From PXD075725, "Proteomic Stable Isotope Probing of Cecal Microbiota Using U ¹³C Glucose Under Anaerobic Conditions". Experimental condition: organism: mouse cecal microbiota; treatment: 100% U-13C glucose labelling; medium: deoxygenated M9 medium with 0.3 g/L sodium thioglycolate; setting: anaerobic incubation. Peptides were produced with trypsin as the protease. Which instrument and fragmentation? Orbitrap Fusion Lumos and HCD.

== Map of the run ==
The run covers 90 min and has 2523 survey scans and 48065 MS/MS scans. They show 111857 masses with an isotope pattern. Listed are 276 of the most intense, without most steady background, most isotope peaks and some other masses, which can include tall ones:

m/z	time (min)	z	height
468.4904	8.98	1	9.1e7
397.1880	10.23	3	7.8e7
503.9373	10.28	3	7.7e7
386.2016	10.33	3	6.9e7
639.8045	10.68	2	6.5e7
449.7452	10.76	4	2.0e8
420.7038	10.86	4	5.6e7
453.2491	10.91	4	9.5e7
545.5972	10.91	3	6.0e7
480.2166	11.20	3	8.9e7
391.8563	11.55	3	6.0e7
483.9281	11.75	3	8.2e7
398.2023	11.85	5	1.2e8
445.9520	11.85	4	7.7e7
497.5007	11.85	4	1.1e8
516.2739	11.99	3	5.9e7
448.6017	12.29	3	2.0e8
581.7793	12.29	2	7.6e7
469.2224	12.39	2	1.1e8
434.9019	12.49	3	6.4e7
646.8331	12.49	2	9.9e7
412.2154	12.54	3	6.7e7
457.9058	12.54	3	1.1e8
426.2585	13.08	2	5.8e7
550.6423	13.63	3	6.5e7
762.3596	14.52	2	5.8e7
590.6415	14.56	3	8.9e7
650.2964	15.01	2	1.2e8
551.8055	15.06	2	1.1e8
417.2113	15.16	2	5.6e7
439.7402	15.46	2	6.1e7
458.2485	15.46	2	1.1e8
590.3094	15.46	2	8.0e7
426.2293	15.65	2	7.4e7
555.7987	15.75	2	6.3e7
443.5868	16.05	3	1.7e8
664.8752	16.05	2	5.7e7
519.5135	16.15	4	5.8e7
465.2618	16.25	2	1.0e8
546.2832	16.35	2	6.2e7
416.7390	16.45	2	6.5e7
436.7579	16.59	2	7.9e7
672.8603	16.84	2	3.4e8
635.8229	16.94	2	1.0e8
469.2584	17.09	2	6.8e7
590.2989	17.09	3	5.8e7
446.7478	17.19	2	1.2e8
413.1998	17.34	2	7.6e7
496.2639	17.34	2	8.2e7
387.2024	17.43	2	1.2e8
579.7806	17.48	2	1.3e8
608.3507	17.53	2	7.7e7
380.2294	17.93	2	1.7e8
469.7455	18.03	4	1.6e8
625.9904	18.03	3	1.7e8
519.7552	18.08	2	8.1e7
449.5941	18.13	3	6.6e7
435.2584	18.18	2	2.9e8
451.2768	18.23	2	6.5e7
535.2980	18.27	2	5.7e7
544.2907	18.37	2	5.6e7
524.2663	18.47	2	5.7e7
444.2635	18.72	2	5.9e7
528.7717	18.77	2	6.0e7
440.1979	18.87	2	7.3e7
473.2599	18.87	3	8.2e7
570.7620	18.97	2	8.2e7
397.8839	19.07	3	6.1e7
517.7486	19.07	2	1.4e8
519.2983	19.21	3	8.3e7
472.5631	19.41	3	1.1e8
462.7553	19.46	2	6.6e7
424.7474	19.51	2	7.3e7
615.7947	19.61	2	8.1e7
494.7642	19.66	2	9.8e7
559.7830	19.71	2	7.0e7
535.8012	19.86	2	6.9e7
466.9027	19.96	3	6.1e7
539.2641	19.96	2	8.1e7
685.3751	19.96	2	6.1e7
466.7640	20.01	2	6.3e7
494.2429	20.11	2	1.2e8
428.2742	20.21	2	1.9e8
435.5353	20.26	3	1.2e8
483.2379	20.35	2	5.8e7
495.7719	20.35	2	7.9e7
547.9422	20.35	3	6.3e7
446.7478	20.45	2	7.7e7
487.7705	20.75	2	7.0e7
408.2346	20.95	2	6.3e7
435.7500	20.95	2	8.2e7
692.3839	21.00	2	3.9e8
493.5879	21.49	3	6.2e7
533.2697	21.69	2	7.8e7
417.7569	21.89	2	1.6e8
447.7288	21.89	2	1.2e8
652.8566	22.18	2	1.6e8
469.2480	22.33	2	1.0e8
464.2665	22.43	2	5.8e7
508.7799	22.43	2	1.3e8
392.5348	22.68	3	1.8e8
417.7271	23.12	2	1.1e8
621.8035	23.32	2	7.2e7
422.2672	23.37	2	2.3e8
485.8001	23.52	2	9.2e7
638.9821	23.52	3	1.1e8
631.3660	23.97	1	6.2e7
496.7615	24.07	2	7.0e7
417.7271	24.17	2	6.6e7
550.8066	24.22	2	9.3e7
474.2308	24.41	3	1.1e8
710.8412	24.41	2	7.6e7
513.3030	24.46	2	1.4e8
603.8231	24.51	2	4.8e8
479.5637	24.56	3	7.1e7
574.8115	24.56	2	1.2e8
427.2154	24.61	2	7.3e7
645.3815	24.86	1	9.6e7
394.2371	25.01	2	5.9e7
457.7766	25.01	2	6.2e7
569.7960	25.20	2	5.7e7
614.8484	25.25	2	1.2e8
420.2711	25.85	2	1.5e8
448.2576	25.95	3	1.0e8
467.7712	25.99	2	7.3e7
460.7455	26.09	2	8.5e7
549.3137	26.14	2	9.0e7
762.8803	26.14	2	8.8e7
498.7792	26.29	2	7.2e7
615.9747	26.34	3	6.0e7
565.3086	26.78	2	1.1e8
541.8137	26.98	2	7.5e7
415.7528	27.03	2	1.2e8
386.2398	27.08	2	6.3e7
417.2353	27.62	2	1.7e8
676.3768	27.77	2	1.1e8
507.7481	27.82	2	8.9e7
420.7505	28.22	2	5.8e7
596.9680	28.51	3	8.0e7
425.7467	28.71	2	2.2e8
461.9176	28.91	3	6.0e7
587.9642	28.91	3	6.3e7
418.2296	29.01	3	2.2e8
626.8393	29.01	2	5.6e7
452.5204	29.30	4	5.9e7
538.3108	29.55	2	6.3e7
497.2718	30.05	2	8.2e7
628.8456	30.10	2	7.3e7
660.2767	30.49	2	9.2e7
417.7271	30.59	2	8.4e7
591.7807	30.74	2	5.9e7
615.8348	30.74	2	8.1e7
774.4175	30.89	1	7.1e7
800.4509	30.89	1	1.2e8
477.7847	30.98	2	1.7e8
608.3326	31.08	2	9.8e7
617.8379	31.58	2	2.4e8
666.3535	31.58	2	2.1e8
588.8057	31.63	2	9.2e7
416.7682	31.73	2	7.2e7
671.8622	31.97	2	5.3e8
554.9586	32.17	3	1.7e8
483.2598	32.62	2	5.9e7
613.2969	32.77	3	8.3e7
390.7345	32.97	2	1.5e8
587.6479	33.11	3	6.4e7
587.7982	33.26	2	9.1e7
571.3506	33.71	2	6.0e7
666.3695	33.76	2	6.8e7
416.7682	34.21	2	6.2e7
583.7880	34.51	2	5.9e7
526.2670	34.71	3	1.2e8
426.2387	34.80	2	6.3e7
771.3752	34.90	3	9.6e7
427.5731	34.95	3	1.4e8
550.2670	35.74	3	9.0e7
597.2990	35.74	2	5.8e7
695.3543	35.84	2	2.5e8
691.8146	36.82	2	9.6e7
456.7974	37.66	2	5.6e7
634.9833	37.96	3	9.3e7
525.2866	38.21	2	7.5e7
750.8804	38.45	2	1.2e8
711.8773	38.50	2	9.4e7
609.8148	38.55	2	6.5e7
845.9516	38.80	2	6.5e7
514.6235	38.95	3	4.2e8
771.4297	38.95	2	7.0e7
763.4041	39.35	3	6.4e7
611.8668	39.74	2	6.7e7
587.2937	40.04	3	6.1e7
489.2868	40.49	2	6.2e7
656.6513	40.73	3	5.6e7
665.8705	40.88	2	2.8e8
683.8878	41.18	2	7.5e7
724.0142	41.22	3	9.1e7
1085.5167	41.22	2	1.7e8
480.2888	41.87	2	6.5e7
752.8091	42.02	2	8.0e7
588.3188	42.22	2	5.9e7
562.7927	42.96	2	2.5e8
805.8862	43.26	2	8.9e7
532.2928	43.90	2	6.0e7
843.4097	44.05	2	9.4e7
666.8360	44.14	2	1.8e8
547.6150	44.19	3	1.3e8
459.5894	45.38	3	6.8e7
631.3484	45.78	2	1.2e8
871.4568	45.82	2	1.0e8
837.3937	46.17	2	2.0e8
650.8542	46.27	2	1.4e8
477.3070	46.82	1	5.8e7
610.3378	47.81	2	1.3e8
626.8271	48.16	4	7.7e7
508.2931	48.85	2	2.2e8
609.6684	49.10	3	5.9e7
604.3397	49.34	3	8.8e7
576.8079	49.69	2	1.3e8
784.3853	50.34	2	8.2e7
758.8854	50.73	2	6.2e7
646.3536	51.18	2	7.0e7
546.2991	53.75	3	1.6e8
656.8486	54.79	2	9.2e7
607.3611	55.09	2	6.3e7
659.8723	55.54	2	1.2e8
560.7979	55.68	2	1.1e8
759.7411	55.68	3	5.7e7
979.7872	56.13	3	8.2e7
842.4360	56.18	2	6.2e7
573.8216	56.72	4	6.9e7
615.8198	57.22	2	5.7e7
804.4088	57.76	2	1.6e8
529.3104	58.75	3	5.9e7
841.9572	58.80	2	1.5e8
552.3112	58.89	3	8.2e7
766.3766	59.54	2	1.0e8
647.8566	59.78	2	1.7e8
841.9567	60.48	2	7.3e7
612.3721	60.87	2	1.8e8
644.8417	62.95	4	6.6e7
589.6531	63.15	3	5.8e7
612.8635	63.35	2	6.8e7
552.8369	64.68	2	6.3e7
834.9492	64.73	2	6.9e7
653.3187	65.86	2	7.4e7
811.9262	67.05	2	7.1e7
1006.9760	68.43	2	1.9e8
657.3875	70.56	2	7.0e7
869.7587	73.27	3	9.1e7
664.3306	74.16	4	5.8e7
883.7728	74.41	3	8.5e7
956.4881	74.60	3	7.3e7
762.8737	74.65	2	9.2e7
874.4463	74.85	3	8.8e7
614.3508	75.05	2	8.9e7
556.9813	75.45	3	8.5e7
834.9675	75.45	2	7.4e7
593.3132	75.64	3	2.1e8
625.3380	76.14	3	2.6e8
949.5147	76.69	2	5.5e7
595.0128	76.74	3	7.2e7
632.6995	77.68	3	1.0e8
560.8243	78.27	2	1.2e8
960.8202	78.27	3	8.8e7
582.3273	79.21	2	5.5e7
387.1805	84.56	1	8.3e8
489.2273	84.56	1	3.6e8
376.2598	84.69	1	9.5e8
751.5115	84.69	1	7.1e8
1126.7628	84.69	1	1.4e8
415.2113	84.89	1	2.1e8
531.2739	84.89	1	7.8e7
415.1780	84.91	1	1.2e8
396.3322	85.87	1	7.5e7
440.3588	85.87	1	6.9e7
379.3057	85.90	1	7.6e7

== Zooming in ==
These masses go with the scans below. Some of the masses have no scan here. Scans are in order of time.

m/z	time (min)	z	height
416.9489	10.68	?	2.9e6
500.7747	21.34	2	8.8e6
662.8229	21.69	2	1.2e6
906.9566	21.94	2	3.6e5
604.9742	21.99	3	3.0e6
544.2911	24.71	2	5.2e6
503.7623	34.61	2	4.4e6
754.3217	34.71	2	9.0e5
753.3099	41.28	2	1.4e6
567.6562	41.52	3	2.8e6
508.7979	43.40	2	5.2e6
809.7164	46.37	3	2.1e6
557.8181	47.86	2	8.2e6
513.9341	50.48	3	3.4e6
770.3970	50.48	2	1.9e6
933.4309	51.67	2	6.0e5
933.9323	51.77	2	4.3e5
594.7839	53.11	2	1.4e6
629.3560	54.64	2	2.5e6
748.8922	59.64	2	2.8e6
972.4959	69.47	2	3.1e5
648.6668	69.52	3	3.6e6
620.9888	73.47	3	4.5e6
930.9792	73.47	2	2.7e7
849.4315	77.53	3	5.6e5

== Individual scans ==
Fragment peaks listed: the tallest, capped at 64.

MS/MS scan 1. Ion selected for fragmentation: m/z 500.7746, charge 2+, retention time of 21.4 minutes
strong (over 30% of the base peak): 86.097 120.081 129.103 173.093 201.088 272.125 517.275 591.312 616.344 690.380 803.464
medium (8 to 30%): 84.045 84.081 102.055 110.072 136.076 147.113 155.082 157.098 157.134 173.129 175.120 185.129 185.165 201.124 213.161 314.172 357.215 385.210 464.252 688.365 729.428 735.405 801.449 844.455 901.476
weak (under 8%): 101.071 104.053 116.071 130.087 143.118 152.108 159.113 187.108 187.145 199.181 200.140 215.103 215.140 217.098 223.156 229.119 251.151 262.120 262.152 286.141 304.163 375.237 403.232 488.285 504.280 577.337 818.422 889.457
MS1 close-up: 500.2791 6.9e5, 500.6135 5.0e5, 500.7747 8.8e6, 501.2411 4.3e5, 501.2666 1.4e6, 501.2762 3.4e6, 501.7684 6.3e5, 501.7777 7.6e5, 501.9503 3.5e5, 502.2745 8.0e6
Explained peaks: {"y_1 +R": 175.12, "y_2 +E": 304.16, "y_3 +V": 403.23, "y_4 +N": 517.28, "y_5 +V": 616.34, "y_6 +L": 729.43, "y_7 +D": 844.46, "y_8 +G": 901.48, "b_2 +VG": 157.10, "b_3 +D": 272.13, "b_4 +L": 385.21, "a_2": 129.10, "a_4": 357.22, "internal GDL": 286.14, "immonium E-H2O": 84.05, "immonium L/I": 86.10, "immonium E": 102.06}
First choice: VGDLVNVER 0.99

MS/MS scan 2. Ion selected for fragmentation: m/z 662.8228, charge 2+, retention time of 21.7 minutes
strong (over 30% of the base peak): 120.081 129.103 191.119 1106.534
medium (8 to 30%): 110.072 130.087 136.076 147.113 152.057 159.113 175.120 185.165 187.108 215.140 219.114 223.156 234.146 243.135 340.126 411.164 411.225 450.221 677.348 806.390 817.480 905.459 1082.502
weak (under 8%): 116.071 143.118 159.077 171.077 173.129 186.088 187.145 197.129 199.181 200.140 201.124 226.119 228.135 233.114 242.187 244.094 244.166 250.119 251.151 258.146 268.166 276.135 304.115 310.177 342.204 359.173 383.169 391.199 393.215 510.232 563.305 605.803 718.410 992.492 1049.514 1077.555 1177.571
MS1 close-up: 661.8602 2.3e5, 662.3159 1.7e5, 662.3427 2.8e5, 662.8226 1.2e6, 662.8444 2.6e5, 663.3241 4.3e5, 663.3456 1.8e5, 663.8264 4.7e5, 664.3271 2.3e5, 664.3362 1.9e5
Explained peaks: {"y_1 +K": 147.11, "y_2 +S": 234.15, "y_4 +SE": 450.22, "y_5 +L": 563.31, "y_6 +N": 677.35, "y_7 +E": 806.39, "y_8 +V": 905.46, "y_9 +S": 992.49, "y_10 +G": 1049.51, "y_11 +G": 1106.53, "y_12 +A": 1177.57, "b_2 +FA": 219.11, "b_3 +G": 276.14, "y_1-H2O": 129.10, "y_1-NH3": 130.09, "a_2": 191.12, "internal SV-CO": 159.11, "internal LS-CO": 173.13, "internal AGG": 186.09, "internal SV": 187.11, "internal NL-CO": 200.14, "internal LS": 201.12, "internal NL": 228.14, "internal EN": 244.09, "internal SES": 304.12, "immonium F": 120.08}
First choice: FAGGSVENLSESK 0.99

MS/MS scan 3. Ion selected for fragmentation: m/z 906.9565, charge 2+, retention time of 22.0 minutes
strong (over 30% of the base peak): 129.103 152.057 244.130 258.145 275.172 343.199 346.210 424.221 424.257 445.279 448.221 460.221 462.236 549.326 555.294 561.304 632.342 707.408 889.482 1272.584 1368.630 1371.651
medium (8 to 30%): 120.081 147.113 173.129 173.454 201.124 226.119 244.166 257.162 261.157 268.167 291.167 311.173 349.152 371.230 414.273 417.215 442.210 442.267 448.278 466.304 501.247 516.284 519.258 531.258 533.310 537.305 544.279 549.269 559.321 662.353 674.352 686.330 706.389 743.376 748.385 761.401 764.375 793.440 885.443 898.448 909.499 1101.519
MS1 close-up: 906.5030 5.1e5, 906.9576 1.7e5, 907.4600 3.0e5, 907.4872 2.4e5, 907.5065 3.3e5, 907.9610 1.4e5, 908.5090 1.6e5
Explained peaks: {"y_1 +K": 147.11, "y_3 +SG": 291.17, "y_7": 748.39, "y_8 +H": 885.44, "y_10 +SE": 1101.52, "y_12 +GN": 1272.58, "y_13 +V": 1371.65, "y_13^2": 686.33, "y_15^2 +GV": 764.38, "b_4": 343.20, "b_5 +V": 442.27, "y_1-H2O": 129.10, "b_3-H2O": 268.17, "b_5-H2O": 424.26, "a_5": 414.27, "p-NH3^2": 898.45, "internal TIGV": 371.23}
First choice: ATIGVVGNSEHSLEQSGK 0.99

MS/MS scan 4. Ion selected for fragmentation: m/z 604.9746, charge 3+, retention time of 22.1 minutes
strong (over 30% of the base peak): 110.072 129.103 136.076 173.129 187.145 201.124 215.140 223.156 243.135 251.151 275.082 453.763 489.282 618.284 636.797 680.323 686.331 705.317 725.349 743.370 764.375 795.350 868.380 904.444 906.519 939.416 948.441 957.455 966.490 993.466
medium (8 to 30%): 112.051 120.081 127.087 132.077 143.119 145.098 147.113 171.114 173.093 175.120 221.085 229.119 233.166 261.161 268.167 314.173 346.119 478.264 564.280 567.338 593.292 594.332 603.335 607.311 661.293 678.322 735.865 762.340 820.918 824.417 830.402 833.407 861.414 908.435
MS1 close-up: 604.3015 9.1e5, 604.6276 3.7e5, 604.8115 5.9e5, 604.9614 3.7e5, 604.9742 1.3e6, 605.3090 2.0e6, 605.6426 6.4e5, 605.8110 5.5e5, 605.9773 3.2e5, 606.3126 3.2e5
The same neutral mass as scan 3, at another charge and at about the same time. Shared peaks include that scan's y_1, y_13^2 and y_15^2.
Explained peaks: {"y_1 +K": 147.11, "y_12^2": 636.80, "y_13^2 +V": 686.33, "y_14^2 +V": 735.87, "y_15^2 +G": 764.38, "y_16^2 +I": 820.92, "b_2 +AT": 173.09, "y_1-H2O": 129.10, "b_3-H2O": 268.17, "a_2": 145.10, "immonium H": 110.07}
First choice: ATIGVVGNSEHSLEQSGK 0.90

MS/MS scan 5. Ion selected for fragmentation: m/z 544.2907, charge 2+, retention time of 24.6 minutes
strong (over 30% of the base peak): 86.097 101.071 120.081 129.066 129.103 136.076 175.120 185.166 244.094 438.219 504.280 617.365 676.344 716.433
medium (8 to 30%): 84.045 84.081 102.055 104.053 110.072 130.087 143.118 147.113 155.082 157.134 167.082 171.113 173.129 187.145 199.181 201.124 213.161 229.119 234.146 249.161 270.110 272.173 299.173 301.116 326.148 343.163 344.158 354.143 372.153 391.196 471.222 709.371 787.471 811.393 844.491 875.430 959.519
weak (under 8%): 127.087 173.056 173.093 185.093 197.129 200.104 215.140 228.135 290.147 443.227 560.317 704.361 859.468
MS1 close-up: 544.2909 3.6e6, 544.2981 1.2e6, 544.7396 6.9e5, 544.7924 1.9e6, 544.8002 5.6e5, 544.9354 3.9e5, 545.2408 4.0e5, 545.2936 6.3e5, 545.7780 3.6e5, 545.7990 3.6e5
Explained peaks: {"y_1 +R": 175.12, "y_2 +D": 290.15, "y_3 +T": 391.20, "y_4 +L": 504.28, "y_5 +L": 617.37, "y_6 +V": 716.43, "y_7 +A": 787.47, "y_8 +G": 844.49, "y_9 +D": 959.52, "b_2 +GA": 129.07, "b_3 +D": 244.09, "b_4 +G": 301.12, "b_5 +A": 372.15, "b_6 +V": 471.22, "b_5-H2O": 354.14, "a_2": 101.07, "a_5": 344.16, "a_6": 443.23, "internal AV-CO": 143.12, "internal AV": 171.11, "internal DG": 173.06, "internal VL-CO": 185.17, "internal LT-CO": 187.15, "internal LT-H2O": 197.13, "internal VL": 213.16, "internal LT": 215.14, "internal GAV": 228.14, "internal DGAV": 343.16, "immonium L/I": 86.10}
First choice: GADGAVLLTDR 0.99

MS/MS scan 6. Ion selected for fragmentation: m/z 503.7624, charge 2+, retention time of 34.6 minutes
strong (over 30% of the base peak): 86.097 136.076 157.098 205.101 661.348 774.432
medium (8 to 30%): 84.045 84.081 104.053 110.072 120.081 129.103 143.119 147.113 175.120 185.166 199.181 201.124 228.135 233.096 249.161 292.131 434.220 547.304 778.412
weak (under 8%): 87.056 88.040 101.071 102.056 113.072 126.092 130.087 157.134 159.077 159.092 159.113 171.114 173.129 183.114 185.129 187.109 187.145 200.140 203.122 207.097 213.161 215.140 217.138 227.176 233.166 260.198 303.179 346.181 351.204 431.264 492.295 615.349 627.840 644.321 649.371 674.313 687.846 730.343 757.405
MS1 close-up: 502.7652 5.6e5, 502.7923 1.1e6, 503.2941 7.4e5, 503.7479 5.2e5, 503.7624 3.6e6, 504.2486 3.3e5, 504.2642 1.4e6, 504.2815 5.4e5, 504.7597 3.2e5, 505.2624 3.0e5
Explained peaks: {"y_1 +R": 175.12, "y_2 +Q": 303.18, "y_3 +M": 434.22, "y_4 +I": 547.30, "y_5 +N": 661.35, "y_6 +L": 774.43, "b_2 +TM": 233.10, "b_3 +L": 346.18, "y_5-NH3": 644.32, "y_6-NH3": 757.41, "a_2": 205.10, "internal LN-CO": 200.14, "internal LN": 228.14, "immonium Q-NH3": 84.05, "immonium L/I": 86.10, "immonium N": 87.06, "immonium Q": 101.07, "immonium M": 104.05}
First choice: TMLNIMQR 0.99

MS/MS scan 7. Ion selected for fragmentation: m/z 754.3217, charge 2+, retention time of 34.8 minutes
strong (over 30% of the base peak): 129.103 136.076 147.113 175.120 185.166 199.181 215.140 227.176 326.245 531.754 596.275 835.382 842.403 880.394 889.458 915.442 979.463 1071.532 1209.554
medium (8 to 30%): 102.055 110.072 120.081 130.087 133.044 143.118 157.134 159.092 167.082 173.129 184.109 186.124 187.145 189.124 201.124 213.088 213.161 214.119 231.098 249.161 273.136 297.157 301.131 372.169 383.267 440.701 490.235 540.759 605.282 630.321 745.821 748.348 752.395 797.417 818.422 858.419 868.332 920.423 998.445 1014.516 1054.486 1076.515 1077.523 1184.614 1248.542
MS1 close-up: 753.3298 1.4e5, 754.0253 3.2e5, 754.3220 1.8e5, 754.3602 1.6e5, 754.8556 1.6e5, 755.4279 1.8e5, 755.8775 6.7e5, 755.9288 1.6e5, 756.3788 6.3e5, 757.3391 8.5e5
Explained peaks: {"y_1 +R": 175.12, "y_6": 748.35, "y_7 +S": 835.38, "y_8 +Y": 998.45, "y_10 +SY": 1248.54, "immonium E": 102.06, "immonium Y": 136.08}
First choice: QMSYYSELDTDR 0.90

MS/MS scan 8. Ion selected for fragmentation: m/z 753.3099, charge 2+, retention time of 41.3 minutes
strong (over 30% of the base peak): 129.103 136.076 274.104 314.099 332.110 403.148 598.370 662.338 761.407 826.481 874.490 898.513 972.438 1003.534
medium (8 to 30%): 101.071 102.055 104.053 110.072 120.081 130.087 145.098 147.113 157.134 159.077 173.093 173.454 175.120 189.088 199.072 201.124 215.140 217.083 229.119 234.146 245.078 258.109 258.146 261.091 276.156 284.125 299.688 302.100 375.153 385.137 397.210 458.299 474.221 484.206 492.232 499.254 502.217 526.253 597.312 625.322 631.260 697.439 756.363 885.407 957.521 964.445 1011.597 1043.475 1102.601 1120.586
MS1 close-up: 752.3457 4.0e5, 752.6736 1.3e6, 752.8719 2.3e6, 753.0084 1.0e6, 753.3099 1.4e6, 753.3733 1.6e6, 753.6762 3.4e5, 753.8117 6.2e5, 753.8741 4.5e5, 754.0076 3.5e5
Explained peaks: {"y_1 +K": 147.11, "y_2 +S": 234.15, "y_3 +Y": 397.21, "y_4 +E": 526.25, "y_5 +V": 625.32, "y_6 +M": 756.36, "y_7 +E": 885.41, "y_8 +S": 972.44, "y_9 +A": 1043.48, "b_2 +DT": 217.08, "b_3 +D": 332.11, "y_1-H2O": 129.10, "y_1-NH3": 130.09, "b_2-H2O": 199.07, "b_3-H2O": 314.10, "a_2": 189.09, "immonium E": 102.06, "immonium M": 104.05, "immonium Y": 136.08}
First choice: DTDMASEMVEYSK 0.99

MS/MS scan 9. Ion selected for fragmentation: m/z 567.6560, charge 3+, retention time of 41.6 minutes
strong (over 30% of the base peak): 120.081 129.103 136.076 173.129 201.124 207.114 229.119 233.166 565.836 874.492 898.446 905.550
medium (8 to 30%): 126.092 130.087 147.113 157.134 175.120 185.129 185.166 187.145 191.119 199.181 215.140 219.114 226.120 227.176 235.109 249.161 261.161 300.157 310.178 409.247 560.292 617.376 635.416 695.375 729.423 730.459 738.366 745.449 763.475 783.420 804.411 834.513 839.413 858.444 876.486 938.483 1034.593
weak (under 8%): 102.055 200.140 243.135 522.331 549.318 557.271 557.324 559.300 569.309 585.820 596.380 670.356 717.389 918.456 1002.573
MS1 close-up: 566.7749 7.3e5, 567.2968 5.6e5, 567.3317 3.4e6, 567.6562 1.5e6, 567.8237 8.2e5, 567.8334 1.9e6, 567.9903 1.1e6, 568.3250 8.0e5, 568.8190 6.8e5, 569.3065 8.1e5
Explained peaks: {"y_1 +R": 175.12, "y_5": 617.38, "y_6 +I": 730.46, "y_10^2": 565.84, "y_13^2 +DVI": 729.42, "y_10-NH3^2": 557.32, "b_2-H2O": 226.12, "immonium E": 102.06}
First choice: DKDVIEGTIISLNKR 0.90

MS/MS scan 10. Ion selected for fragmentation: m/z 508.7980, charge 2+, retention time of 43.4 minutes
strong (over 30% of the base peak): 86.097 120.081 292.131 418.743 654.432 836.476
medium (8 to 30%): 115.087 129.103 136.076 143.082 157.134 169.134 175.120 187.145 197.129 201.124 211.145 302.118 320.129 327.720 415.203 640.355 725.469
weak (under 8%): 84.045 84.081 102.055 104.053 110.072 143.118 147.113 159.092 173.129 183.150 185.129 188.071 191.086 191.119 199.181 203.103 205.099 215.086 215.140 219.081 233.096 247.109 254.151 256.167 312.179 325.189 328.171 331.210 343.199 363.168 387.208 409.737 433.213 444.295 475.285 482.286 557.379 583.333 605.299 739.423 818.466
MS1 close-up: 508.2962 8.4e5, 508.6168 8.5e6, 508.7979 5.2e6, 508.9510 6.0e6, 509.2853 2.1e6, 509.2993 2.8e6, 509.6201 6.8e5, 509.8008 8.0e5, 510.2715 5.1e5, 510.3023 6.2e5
Explained peaks: {"y_1 +R": 175.12, "y_3 +GV": 331.21, "y_4 +I": 444.30, "y_5 +I": 557.38, "y_6 +P": 654.43, "y_6^2": 327.72, "y_7 +A": 725.47, "b_3 +SGF": 292.13, "b_4 +A": 363.17, "immonium L/I": 86.10, "immonium F": 120.08}
First choice: SGFAPIIGVR 0.99

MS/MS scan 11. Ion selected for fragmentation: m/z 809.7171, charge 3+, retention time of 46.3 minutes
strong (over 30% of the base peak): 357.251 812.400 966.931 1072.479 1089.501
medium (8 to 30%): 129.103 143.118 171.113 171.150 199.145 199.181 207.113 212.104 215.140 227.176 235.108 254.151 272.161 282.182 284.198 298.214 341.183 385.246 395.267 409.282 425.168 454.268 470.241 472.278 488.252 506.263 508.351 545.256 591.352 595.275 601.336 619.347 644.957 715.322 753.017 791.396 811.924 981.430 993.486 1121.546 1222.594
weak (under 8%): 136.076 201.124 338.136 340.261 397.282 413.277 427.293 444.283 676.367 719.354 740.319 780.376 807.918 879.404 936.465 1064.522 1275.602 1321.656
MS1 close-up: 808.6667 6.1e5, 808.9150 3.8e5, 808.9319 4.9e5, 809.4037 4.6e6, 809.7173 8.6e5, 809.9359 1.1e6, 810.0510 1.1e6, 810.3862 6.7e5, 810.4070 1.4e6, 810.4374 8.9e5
Explained peaks: {"y_8": 879.40, "y_13^2": 740.32, "y_17^2": 966.93, "y_19^2 +PN": 1072.48, "y_19^3": 715.32, "y_20^3 +L": 753.02, "b_2 +AV": 171.11, "b_3 +L": 284.20, "a_2": 143.12, "immonium Y": 136.08}
First choice: AVLPNPQDLGENYHGETSIGC(+57.02)R 0.60; other 0.40

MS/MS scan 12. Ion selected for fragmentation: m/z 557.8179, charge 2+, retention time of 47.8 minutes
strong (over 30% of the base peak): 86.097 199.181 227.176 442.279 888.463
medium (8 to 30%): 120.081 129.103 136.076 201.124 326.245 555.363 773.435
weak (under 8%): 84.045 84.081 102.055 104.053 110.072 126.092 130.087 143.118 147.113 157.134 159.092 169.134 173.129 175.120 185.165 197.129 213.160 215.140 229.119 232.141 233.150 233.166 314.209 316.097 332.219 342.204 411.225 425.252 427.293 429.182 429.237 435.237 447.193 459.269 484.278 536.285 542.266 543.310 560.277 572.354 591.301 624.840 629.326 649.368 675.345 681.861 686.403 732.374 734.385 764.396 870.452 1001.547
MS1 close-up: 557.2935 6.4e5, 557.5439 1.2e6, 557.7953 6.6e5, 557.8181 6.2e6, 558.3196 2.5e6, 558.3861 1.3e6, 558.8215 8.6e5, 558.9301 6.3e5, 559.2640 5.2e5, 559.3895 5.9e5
Explained peaks: {"y_1 +R": 175.12, "y_2 +G": 232.14, "y_4 +PI": 442.28, "y_5 +I": 555.36, "y_6 +M": 686.40, "y_7 +S": 773.44, "y_8 +D": 888.46, "y_9 +I": 1001.55, "b_2 +II": 227.18, "b_3 +D": 342.20, "b_4 +S": 429.24, "b_5 +M": 560.28, "y_4-NH3": 425.25, "y_8-H2O": 870.45, "b_4-H2O": 411.23, "b_5-H2O": 542.27, "a_2": 199.18, "a_3": 314.21, "internal ID-CO": 201.12, "internal ID": 229.12, "internal IDSM": 447.19, "immonium L/I": 86.10, "immonium M": 104.05}
First choice: IIDSMIPIGR 0.99

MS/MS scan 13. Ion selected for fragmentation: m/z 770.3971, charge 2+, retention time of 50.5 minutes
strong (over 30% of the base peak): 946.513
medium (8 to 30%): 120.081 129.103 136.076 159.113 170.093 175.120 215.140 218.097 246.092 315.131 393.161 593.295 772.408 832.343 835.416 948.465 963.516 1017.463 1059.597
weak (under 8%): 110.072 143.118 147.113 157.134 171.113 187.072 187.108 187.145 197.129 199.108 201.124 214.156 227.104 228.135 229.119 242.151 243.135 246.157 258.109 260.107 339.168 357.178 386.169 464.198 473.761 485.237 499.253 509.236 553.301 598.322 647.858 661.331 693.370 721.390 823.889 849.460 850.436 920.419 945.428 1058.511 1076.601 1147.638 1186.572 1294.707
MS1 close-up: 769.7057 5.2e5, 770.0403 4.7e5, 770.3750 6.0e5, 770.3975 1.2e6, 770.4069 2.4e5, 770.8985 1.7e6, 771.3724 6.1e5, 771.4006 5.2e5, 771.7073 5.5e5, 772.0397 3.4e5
Explained peaks: {"y_1 +K": 147.11, "y_5": 593.30, "y_6 +K": 721.39, "y_7 +E": 850.44, "y_8 +L": 963.52, "y_9 +L": 1076.60, "y_10 +A": 1147.64, "y_11 +F": 1294.71, "y_11^2": 647.86, "b_2 +NM": 246.09, "b_3 +F": 393.16, "b_4 +A": 464.20, "y_1-H2O": 129.10, "a_2": 218.10, "immonium F": 120.08, "immonium Y": 136.08}
First choice: NMFALLEKPGYEK 0.99

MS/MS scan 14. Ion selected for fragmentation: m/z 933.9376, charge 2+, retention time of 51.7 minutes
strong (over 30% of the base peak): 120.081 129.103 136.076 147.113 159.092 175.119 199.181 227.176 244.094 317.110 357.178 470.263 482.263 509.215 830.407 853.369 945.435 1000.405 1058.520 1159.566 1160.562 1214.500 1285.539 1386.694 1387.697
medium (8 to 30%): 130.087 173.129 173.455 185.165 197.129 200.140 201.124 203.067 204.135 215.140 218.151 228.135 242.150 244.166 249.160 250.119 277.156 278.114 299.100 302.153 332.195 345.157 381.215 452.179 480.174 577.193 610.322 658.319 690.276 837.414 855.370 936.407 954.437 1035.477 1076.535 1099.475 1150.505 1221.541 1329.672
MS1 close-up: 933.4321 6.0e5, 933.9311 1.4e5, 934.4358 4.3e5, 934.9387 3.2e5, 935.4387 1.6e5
Explained peaks: {"y_1 +K": 147.11, "y_2 +A": 218.15, "y_3 +Y": 381.22, "y_4 +T": 482.26, "y_5 +Q": 610.32, "y_7 +GY": 830.41, "y_8 +D": 945.44, "y_9 +I": 1058.52, "y_10 +T": 1159.57, "y_12 +GL": 1329.67, "y_13 +G": 1386.69, "b_2 +DS": 203.07, "b_3 +N": 317.11, "b_4 +Y": 480.17, "y_1-H2O": 129.10, "y_1-NH3": 130.09, "y_2-H2O": 200.14, "y_2-NH3": 201.12, "b_3-H2O": 299.10, "b_6-NH3": 577.19, "b_7-NH3": 690.28, "a_4": 452.18, "internal GGL": 228.14, "internal YGG": 278.11, "immonium Y": 136.08, "y_10 isotope": 1160.56, "y_13 isotope": 1387.70}
First choice: DSNYGGLTIDGYQTYAK at M+1 0.90

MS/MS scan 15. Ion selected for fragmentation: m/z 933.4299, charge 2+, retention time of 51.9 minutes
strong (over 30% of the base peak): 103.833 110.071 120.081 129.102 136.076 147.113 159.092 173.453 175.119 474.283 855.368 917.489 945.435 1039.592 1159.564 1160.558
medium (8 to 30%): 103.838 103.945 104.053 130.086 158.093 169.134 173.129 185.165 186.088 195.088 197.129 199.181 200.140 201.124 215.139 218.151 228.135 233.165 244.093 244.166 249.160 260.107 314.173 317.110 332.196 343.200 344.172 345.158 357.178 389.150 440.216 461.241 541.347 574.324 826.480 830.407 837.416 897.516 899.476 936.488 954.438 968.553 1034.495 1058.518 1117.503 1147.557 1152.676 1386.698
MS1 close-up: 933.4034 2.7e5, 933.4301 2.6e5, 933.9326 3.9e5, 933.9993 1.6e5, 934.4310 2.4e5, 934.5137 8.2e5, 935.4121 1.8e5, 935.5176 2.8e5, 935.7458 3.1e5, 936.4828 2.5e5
Explained peaks: {"y_1 +K": 147.11, "y_2 +A": 218.15, "y_7": 830.41, "y_8 +D": 945.44, "y_9 +I": 1058.52, "y_10 +T": 1159.56, "y_13 +GGL": 1386.70, "b_3 +DSN": 317.11, "y_1-H2O": 129.10, "y_1-NH3": 130.09, "y_2-H2O": 200.14, "y_2-NH3": 201.12, "internal GGL": 228.14, "immonium Y": 136.08, "y_10 isotope": 1160.56}
First choice: DSNYGGLTIDGYQTYAK 0.99

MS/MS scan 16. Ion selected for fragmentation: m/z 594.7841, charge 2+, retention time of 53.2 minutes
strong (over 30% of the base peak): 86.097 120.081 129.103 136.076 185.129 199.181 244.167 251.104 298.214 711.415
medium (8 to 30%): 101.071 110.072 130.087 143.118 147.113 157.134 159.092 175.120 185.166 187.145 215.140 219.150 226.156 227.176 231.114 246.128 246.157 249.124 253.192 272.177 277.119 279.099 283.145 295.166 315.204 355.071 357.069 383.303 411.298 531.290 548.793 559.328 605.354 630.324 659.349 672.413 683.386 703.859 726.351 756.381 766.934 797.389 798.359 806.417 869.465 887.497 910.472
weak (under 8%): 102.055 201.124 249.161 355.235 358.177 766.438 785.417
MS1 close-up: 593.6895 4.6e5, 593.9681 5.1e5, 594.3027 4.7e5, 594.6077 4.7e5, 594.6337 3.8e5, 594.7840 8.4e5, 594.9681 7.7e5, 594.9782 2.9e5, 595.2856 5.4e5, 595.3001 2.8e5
Explained peaks: {"y_1 +K": 147.11, "y_6": 726.35, "y_7 +A": 797.39, "y_8 +L": 910.47, "b_2 +DY": 279.10, "y_1-H2O": 129.10, "y_1-NH3": 130.09, "y_2-NH3": 277.12, "a_2": 251.10, "internal LAAV": 355.24, "immonium L/I": 86.10, "immonium F": 120.08, "immonium Y": 136.08}
First choice: DYLAAVDFM(+15.99)K 0.90

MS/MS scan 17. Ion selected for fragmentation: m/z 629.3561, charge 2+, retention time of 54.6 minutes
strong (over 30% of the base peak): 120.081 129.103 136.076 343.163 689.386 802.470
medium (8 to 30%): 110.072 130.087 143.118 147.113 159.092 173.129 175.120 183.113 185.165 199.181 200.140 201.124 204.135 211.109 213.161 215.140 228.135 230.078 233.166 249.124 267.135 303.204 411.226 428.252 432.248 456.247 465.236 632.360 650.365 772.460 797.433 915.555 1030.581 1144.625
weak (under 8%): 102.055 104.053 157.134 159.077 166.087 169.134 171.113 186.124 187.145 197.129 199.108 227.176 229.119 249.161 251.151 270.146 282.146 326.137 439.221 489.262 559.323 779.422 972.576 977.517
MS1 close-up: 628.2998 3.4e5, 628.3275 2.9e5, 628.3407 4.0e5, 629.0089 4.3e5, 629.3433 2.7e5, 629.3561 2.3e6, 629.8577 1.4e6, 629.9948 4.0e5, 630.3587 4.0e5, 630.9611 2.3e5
Explained peaks: {"y_1 +K": 147.11, "y_2 +G": 204.14, "y_3 +V": 303.20, "y_4 +E": 432.25, "y_6 +SI": 632.36, "y_7 +G": 689.39, "y_8 +L": 802.47, "y_9 +I": 915.56, "y_10 +D": 1030.58, "y_11 +N": 1144.63, "b_2 +IN": 228.14, "b_3 +D": 343.16, "b_4 +I": 456.25, "y_1-H2O": 129.10, "y_1-NH3": 130.09, "y_2-H2O": 186.12, "b_2-NH3": 211.11, "b_3-NH3": 326.14, "b_4-NH3": 439.22, "a_2": 200.14, "a_4": 428.25, "internal LG-CO": 143.12, "internal LG": 171.11, "internal SI-CO": 173.13, "internal SI-H2O": 183.11, "internal IL-CO": 199.18, "internal SI": 201.12, "internal IL": 227.18, "internal DI": 229.12, "internal ND": 230.08, "immonium E": 102.06}
First choice: INDILGSIEVGK 0.99

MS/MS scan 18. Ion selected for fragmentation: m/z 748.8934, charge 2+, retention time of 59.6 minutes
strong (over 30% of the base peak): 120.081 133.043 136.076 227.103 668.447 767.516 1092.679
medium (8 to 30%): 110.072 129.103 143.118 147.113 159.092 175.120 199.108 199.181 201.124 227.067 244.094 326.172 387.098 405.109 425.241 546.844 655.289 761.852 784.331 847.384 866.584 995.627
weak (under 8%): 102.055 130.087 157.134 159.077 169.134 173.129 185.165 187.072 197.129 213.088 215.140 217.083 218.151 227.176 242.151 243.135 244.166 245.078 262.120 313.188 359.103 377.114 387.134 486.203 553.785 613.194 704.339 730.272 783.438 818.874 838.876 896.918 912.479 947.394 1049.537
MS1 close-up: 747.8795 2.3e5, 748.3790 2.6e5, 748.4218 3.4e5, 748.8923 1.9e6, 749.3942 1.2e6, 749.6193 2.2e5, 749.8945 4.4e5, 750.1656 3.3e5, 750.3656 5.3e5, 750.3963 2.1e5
Explained peaks: {"y_1 +R": 175.12, "y_6": 668.45, "y_7 +V": 767.52, "y_8 +V": 866.58, "y_9 +E": 995.63, "y_10 +P": 1092.68, "y_10^2": 546.84, "b_2 +ED": 245.08, "b_3 +C(+57.02)": 405.11, "b_6 +PEV": 730.27, "b_2-H2O": 227.07, "b_3-H2O": 387.10, "b_5-H2O": 613.19, "a_1": 102.06, "a_2": 217.08, "a_3": 377.11, "internal PEV": 326.17, "internal C(+57.02)PE": 387.13, "internal PEVV": 425.24, "internal C(+57.02)PEV": 486.20, "immonium C(cam)": 133.04}
First choice: EDC(+57.02)PEVVPGLILR 0.99

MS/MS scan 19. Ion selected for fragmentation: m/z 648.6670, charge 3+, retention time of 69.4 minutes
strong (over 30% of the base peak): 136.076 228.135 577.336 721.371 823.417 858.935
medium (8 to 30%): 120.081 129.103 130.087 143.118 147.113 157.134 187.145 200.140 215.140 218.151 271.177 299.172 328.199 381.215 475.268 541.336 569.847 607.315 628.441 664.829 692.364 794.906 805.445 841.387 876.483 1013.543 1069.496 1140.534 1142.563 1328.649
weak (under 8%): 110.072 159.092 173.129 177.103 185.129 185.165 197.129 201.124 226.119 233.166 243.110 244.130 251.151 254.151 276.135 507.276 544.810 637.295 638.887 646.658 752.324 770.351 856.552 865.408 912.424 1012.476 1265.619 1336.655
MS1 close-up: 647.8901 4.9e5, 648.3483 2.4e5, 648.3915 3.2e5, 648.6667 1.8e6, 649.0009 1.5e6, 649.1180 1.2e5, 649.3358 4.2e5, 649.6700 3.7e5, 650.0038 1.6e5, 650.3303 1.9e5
Explained peaks: {"y_1 +K": 147.11, "y_2 +A": 218.15, "y_3 +Y": 381.22, "y_5 +PV": 577.34, "y_6 +D": 692.36, "y_7 +L": 805.45, "y_8 +A": 876.48, "y_9 +H": 1013.54, "y_9^2": 507.28, "y_11^2 +AE": 607.32, "y_12 +D": 1328.65, "y_12^2": 664.83, "y_13^2 +I": 721.37, "y_14^2 +F": 794.91, "y_15^2 +G": 823.42, "y_16^2 +A": 858.94, "b_3 +GGI": 228.14, "b_4 +A": 299.17, "y_1-H2O": 129.10, "y_1-NH3": 130.09, "y_2-NH3": 201.12, "a_3": 200.14, "a_4": 271.18, "internal IA-CO": 157.13, "internal IA": 185.13, "internal PV": 197.13, "internal AGF": 276.14, "immonium H": 110.07, "immonium F": 120.08, "immonium Y": 136.08}
First choice: GGIAGFIDAEHALDPVYAK 0.99

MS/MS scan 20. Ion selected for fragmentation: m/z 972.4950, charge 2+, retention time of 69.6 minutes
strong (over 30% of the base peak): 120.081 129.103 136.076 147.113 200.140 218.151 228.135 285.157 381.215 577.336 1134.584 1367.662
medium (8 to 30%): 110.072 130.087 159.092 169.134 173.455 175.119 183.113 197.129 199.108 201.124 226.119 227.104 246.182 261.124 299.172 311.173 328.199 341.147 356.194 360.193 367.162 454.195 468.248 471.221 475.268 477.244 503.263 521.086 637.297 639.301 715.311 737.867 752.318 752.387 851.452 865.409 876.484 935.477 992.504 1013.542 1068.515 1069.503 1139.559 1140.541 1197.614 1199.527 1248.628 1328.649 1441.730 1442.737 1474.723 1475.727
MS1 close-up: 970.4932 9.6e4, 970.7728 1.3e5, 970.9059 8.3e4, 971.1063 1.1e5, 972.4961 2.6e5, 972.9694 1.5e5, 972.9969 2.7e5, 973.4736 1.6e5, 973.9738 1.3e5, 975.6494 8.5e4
Same neutral mass as scan 19, at another charge and at about the same time. The peaks in common include that scan's b_4, y_1, y_2, y_3, y_5, y_8, y_9 and y_12.
Explained peaks: {"y_1 +K": 147.11, "y_2 +A": 218.15, "y_3 +Y": 381.22, "y_5 +PV": 577.34, "y_8 +ALD": 876.48, "y_9 +H": 1013.54, "y_12 +DAE": 1328.65, "y_13 +I": 1441.73, "b_3 +GGI": 228.14, "b_4 +A": 299.17, "b_5 +G": 356.19, "b_6 +F": 503.26, "b_11": 1068.52, "b_12 +A": 1139.56, "b_14 +LD": 1367.66, "y_1-H2O": 129.10, "y_1-NH3": 130.09, "y_2-NH3": 201.12, "y_18-NH3^2": 935.48, "a_3": 200.14, "a_5": 328.20, "a_6": 475.27, "internal PV-CO": 169.13, "internal PV": 197.13, "internal PVY": 360.19, "immonium H": 110.07, "immonium F": 120.08, "immonium Y": 136.08, "y_13 isotope": 1442.74}
First choice: GGIAGFIDAEHALDPVYAK 0.99

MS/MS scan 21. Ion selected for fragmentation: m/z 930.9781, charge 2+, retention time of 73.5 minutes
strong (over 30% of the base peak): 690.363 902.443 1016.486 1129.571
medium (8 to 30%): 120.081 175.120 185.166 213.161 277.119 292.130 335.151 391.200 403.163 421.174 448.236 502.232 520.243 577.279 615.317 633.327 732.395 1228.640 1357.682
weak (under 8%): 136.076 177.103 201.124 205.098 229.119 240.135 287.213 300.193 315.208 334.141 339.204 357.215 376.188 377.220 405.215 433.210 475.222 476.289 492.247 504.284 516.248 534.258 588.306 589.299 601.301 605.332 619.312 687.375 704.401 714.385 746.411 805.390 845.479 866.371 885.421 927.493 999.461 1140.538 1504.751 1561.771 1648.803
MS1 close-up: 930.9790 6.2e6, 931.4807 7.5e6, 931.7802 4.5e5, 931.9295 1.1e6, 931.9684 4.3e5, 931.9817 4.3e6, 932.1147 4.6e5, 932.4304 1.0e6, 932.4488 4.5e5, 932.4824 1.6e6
Explained peaks: {"y_1 +R": 175.12, "y_2 +C(+57.02)": 335.15, "y_3 +I": 448.24, "y_4 +E": 577.28, "y_5 +L": 690.36, "y_6 +D": 805.39, "y_7 +P": 902.44, "y_8 +N": 1016.49, "y_9 +L": 1129.57, "y_10 +V": 1228.64, "y_11 +E": 1357.68, "y_12 +F": 1504.75, "y_13 +G": 1561.77, "y_14 +S": 1648.80, "b_2 +VL": 213.16, "b_3 +S": 300.19, "b_4 +G": 357.22, "b_5 +F": 504.28, "b_6 +E": 633.33, "b_7 +V": 732.40, "b_8 +L": 845.48, "y_7-NH3": 885.42, "y_8-NH3": 999.46, "b_4-H2O": 339.20, "b_6-H2O": 615.32, "b_7-H2O": 714.39, "a_2": 185.17, "a_5": 476.29, "a_6": 605.33, "a_7": 704.40, "internal GF-CO": 177.10, "internal LS": 201.12, "internal GF": 205.10, "internal EV": 229.12, "internal FE": 277.12, "internal SGF": 292.13, "internal GFE": 334.14, "internal FEV": 376.19, "internal EIC(+57.02)": 403.16, "internal LSGF": 405.22, "internal SGFE": 421.17, "internal GFEV": 433.21, "internal LEIC(+57.02)": 516.25, "immonium F": 120.08}
First choice: VLSGFEVLNPDLEIC(+57.02)R 0.99

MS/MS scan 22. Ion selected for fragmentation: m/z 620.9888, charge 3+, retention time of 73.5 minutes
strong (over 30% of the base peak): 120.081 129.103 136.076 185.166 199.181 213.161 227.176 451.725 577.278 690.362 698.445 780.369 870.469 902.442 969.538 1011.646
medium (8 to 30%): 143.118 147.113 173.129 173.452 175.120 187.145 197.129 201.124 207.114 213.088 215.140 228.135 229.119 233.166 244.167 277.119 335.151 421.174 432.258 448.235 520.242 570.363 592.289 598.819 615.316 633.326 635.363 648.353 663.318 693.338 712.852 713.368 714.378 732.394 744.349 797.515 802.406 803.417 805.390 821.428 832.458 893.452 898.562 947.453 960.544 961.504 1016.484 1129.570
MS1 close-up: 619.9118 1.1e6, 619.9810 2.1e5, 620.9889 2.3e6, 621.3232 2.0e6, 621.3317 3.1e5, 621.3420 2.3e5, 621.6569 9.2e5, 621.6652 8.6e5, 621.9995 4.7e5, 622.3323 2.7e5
The same neutral mass as scan 21, in a different charge state and at about the same time. Shared peaks include that scan's y_2, y_3, y_4, y_5, y_6, y_7, y_8 and y_9.
Explained peaks: {"y_1 +R": 175.12, "y_2 +C(+57.02)": 335.15, "y_3 +I": 448.24, "y_4 +E": 577.28, "y_5 +L": 690.36, "y_6 +D": 805.39, "y_7 +P": 902.44, "y_7^2": 451.73, "y_8 +N": 1016.48, "y_9 +L": 1129.57, "b_2 +VL": 213.16, "b_6": 633.33, "b_7 +V": 732.39, "b_7-H2O": 714.38, "a_2": 185.17, "p-NH3^3": 615.32, "internal LS-CO": 173.13, "internal LS": 201.12, "internal PD": 213.09, "internal LN": 228.14, "internal EV": 229.12, "internal FE": 277.12, "internal SGFE": 421.17, "immonium F": 120.08}
First choice: VLSGFEVLNPDLEIC(+57.02)R 0.99

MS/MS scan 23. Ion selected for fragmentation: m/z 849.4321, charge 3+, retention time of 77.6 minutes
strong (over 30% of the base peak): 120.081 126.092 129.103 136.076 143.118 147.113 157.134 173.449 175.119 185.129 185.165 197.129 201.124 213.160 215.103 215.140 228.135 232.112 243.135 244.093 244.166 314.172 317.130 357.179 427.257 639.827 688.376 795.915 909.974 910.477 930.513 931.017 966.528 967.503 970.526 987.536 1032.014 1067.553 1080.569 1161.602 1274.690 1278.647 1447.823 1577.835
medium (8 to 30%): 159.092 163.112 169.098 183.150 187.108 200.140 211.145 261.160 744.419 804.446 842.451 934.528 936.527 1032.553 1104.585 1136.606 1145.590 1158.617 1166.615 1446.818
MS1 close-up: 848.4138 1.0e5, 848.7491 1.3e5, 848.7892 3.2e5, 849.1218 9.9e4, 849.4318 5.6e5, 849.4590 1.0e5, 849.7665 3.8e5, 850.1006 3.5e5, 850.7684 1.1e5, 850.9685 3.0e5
Explained peaks: {"y_1 +K": 147.11, "y_10": 1104.59, "y_19^2": 1080.57, "y_1-H2O": 129.10, "a_2": 143.12}
First choice: GIESDRELSQDIVEEALTEALTK 0.40; other 0.60

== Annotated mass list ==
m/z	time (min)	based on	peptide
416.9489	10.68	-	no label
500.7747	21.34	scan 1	VGDLVNVER
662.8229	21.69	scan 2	FAGGSVENLSESK
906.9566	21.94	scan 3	ATIGVVGNSEHSLEQSGK
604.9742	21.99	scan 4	ATIGVVGNSEHSLEQSGK
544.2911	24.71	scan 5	GADGAVLLTDR
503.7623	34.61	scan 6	TMLNIMQR
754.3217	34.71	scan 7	QMSYYSELDTDR
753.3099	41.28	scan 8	DTDMASEMVEYSK
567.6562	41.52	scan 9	DKDVIEGTIISLNKR
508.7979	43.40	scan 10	SGFAPIIGVR
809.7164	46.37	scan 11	AVLPNPQDLGENYHGETSIGC(+57.02)R (uncertain)
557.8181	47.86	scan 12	IIDSMIPIGR
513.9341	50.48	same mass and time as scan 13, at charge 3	NMFALLEKPGYEK
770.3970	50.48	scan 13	NMFALLEKPGYEK
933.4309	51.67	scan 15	DSNYGGLTIDGYQTYAK
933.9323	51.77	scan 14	DSNYGGLTIDGYQTYAK at M+1
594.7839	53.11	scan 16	DYLAAVDFM(+15.99)K
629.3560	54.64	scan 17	INDILGSIEVGK
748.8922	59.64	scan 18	EDC(+57.02)PEVVPGLILR
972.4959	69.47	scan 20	GGIAGFIDAEHALDPVYAK
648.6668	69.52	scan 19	GGIAGFIDAEHALDPVYAK
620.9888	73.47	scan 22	VLSGFEVLNPDLEIC(+57.02)R
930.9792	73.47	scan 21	VLSGFEVLNPDLEIC(+57.02)R
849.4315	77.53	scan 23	GIESDRELSQDIVEEALTEALTK (only a guess)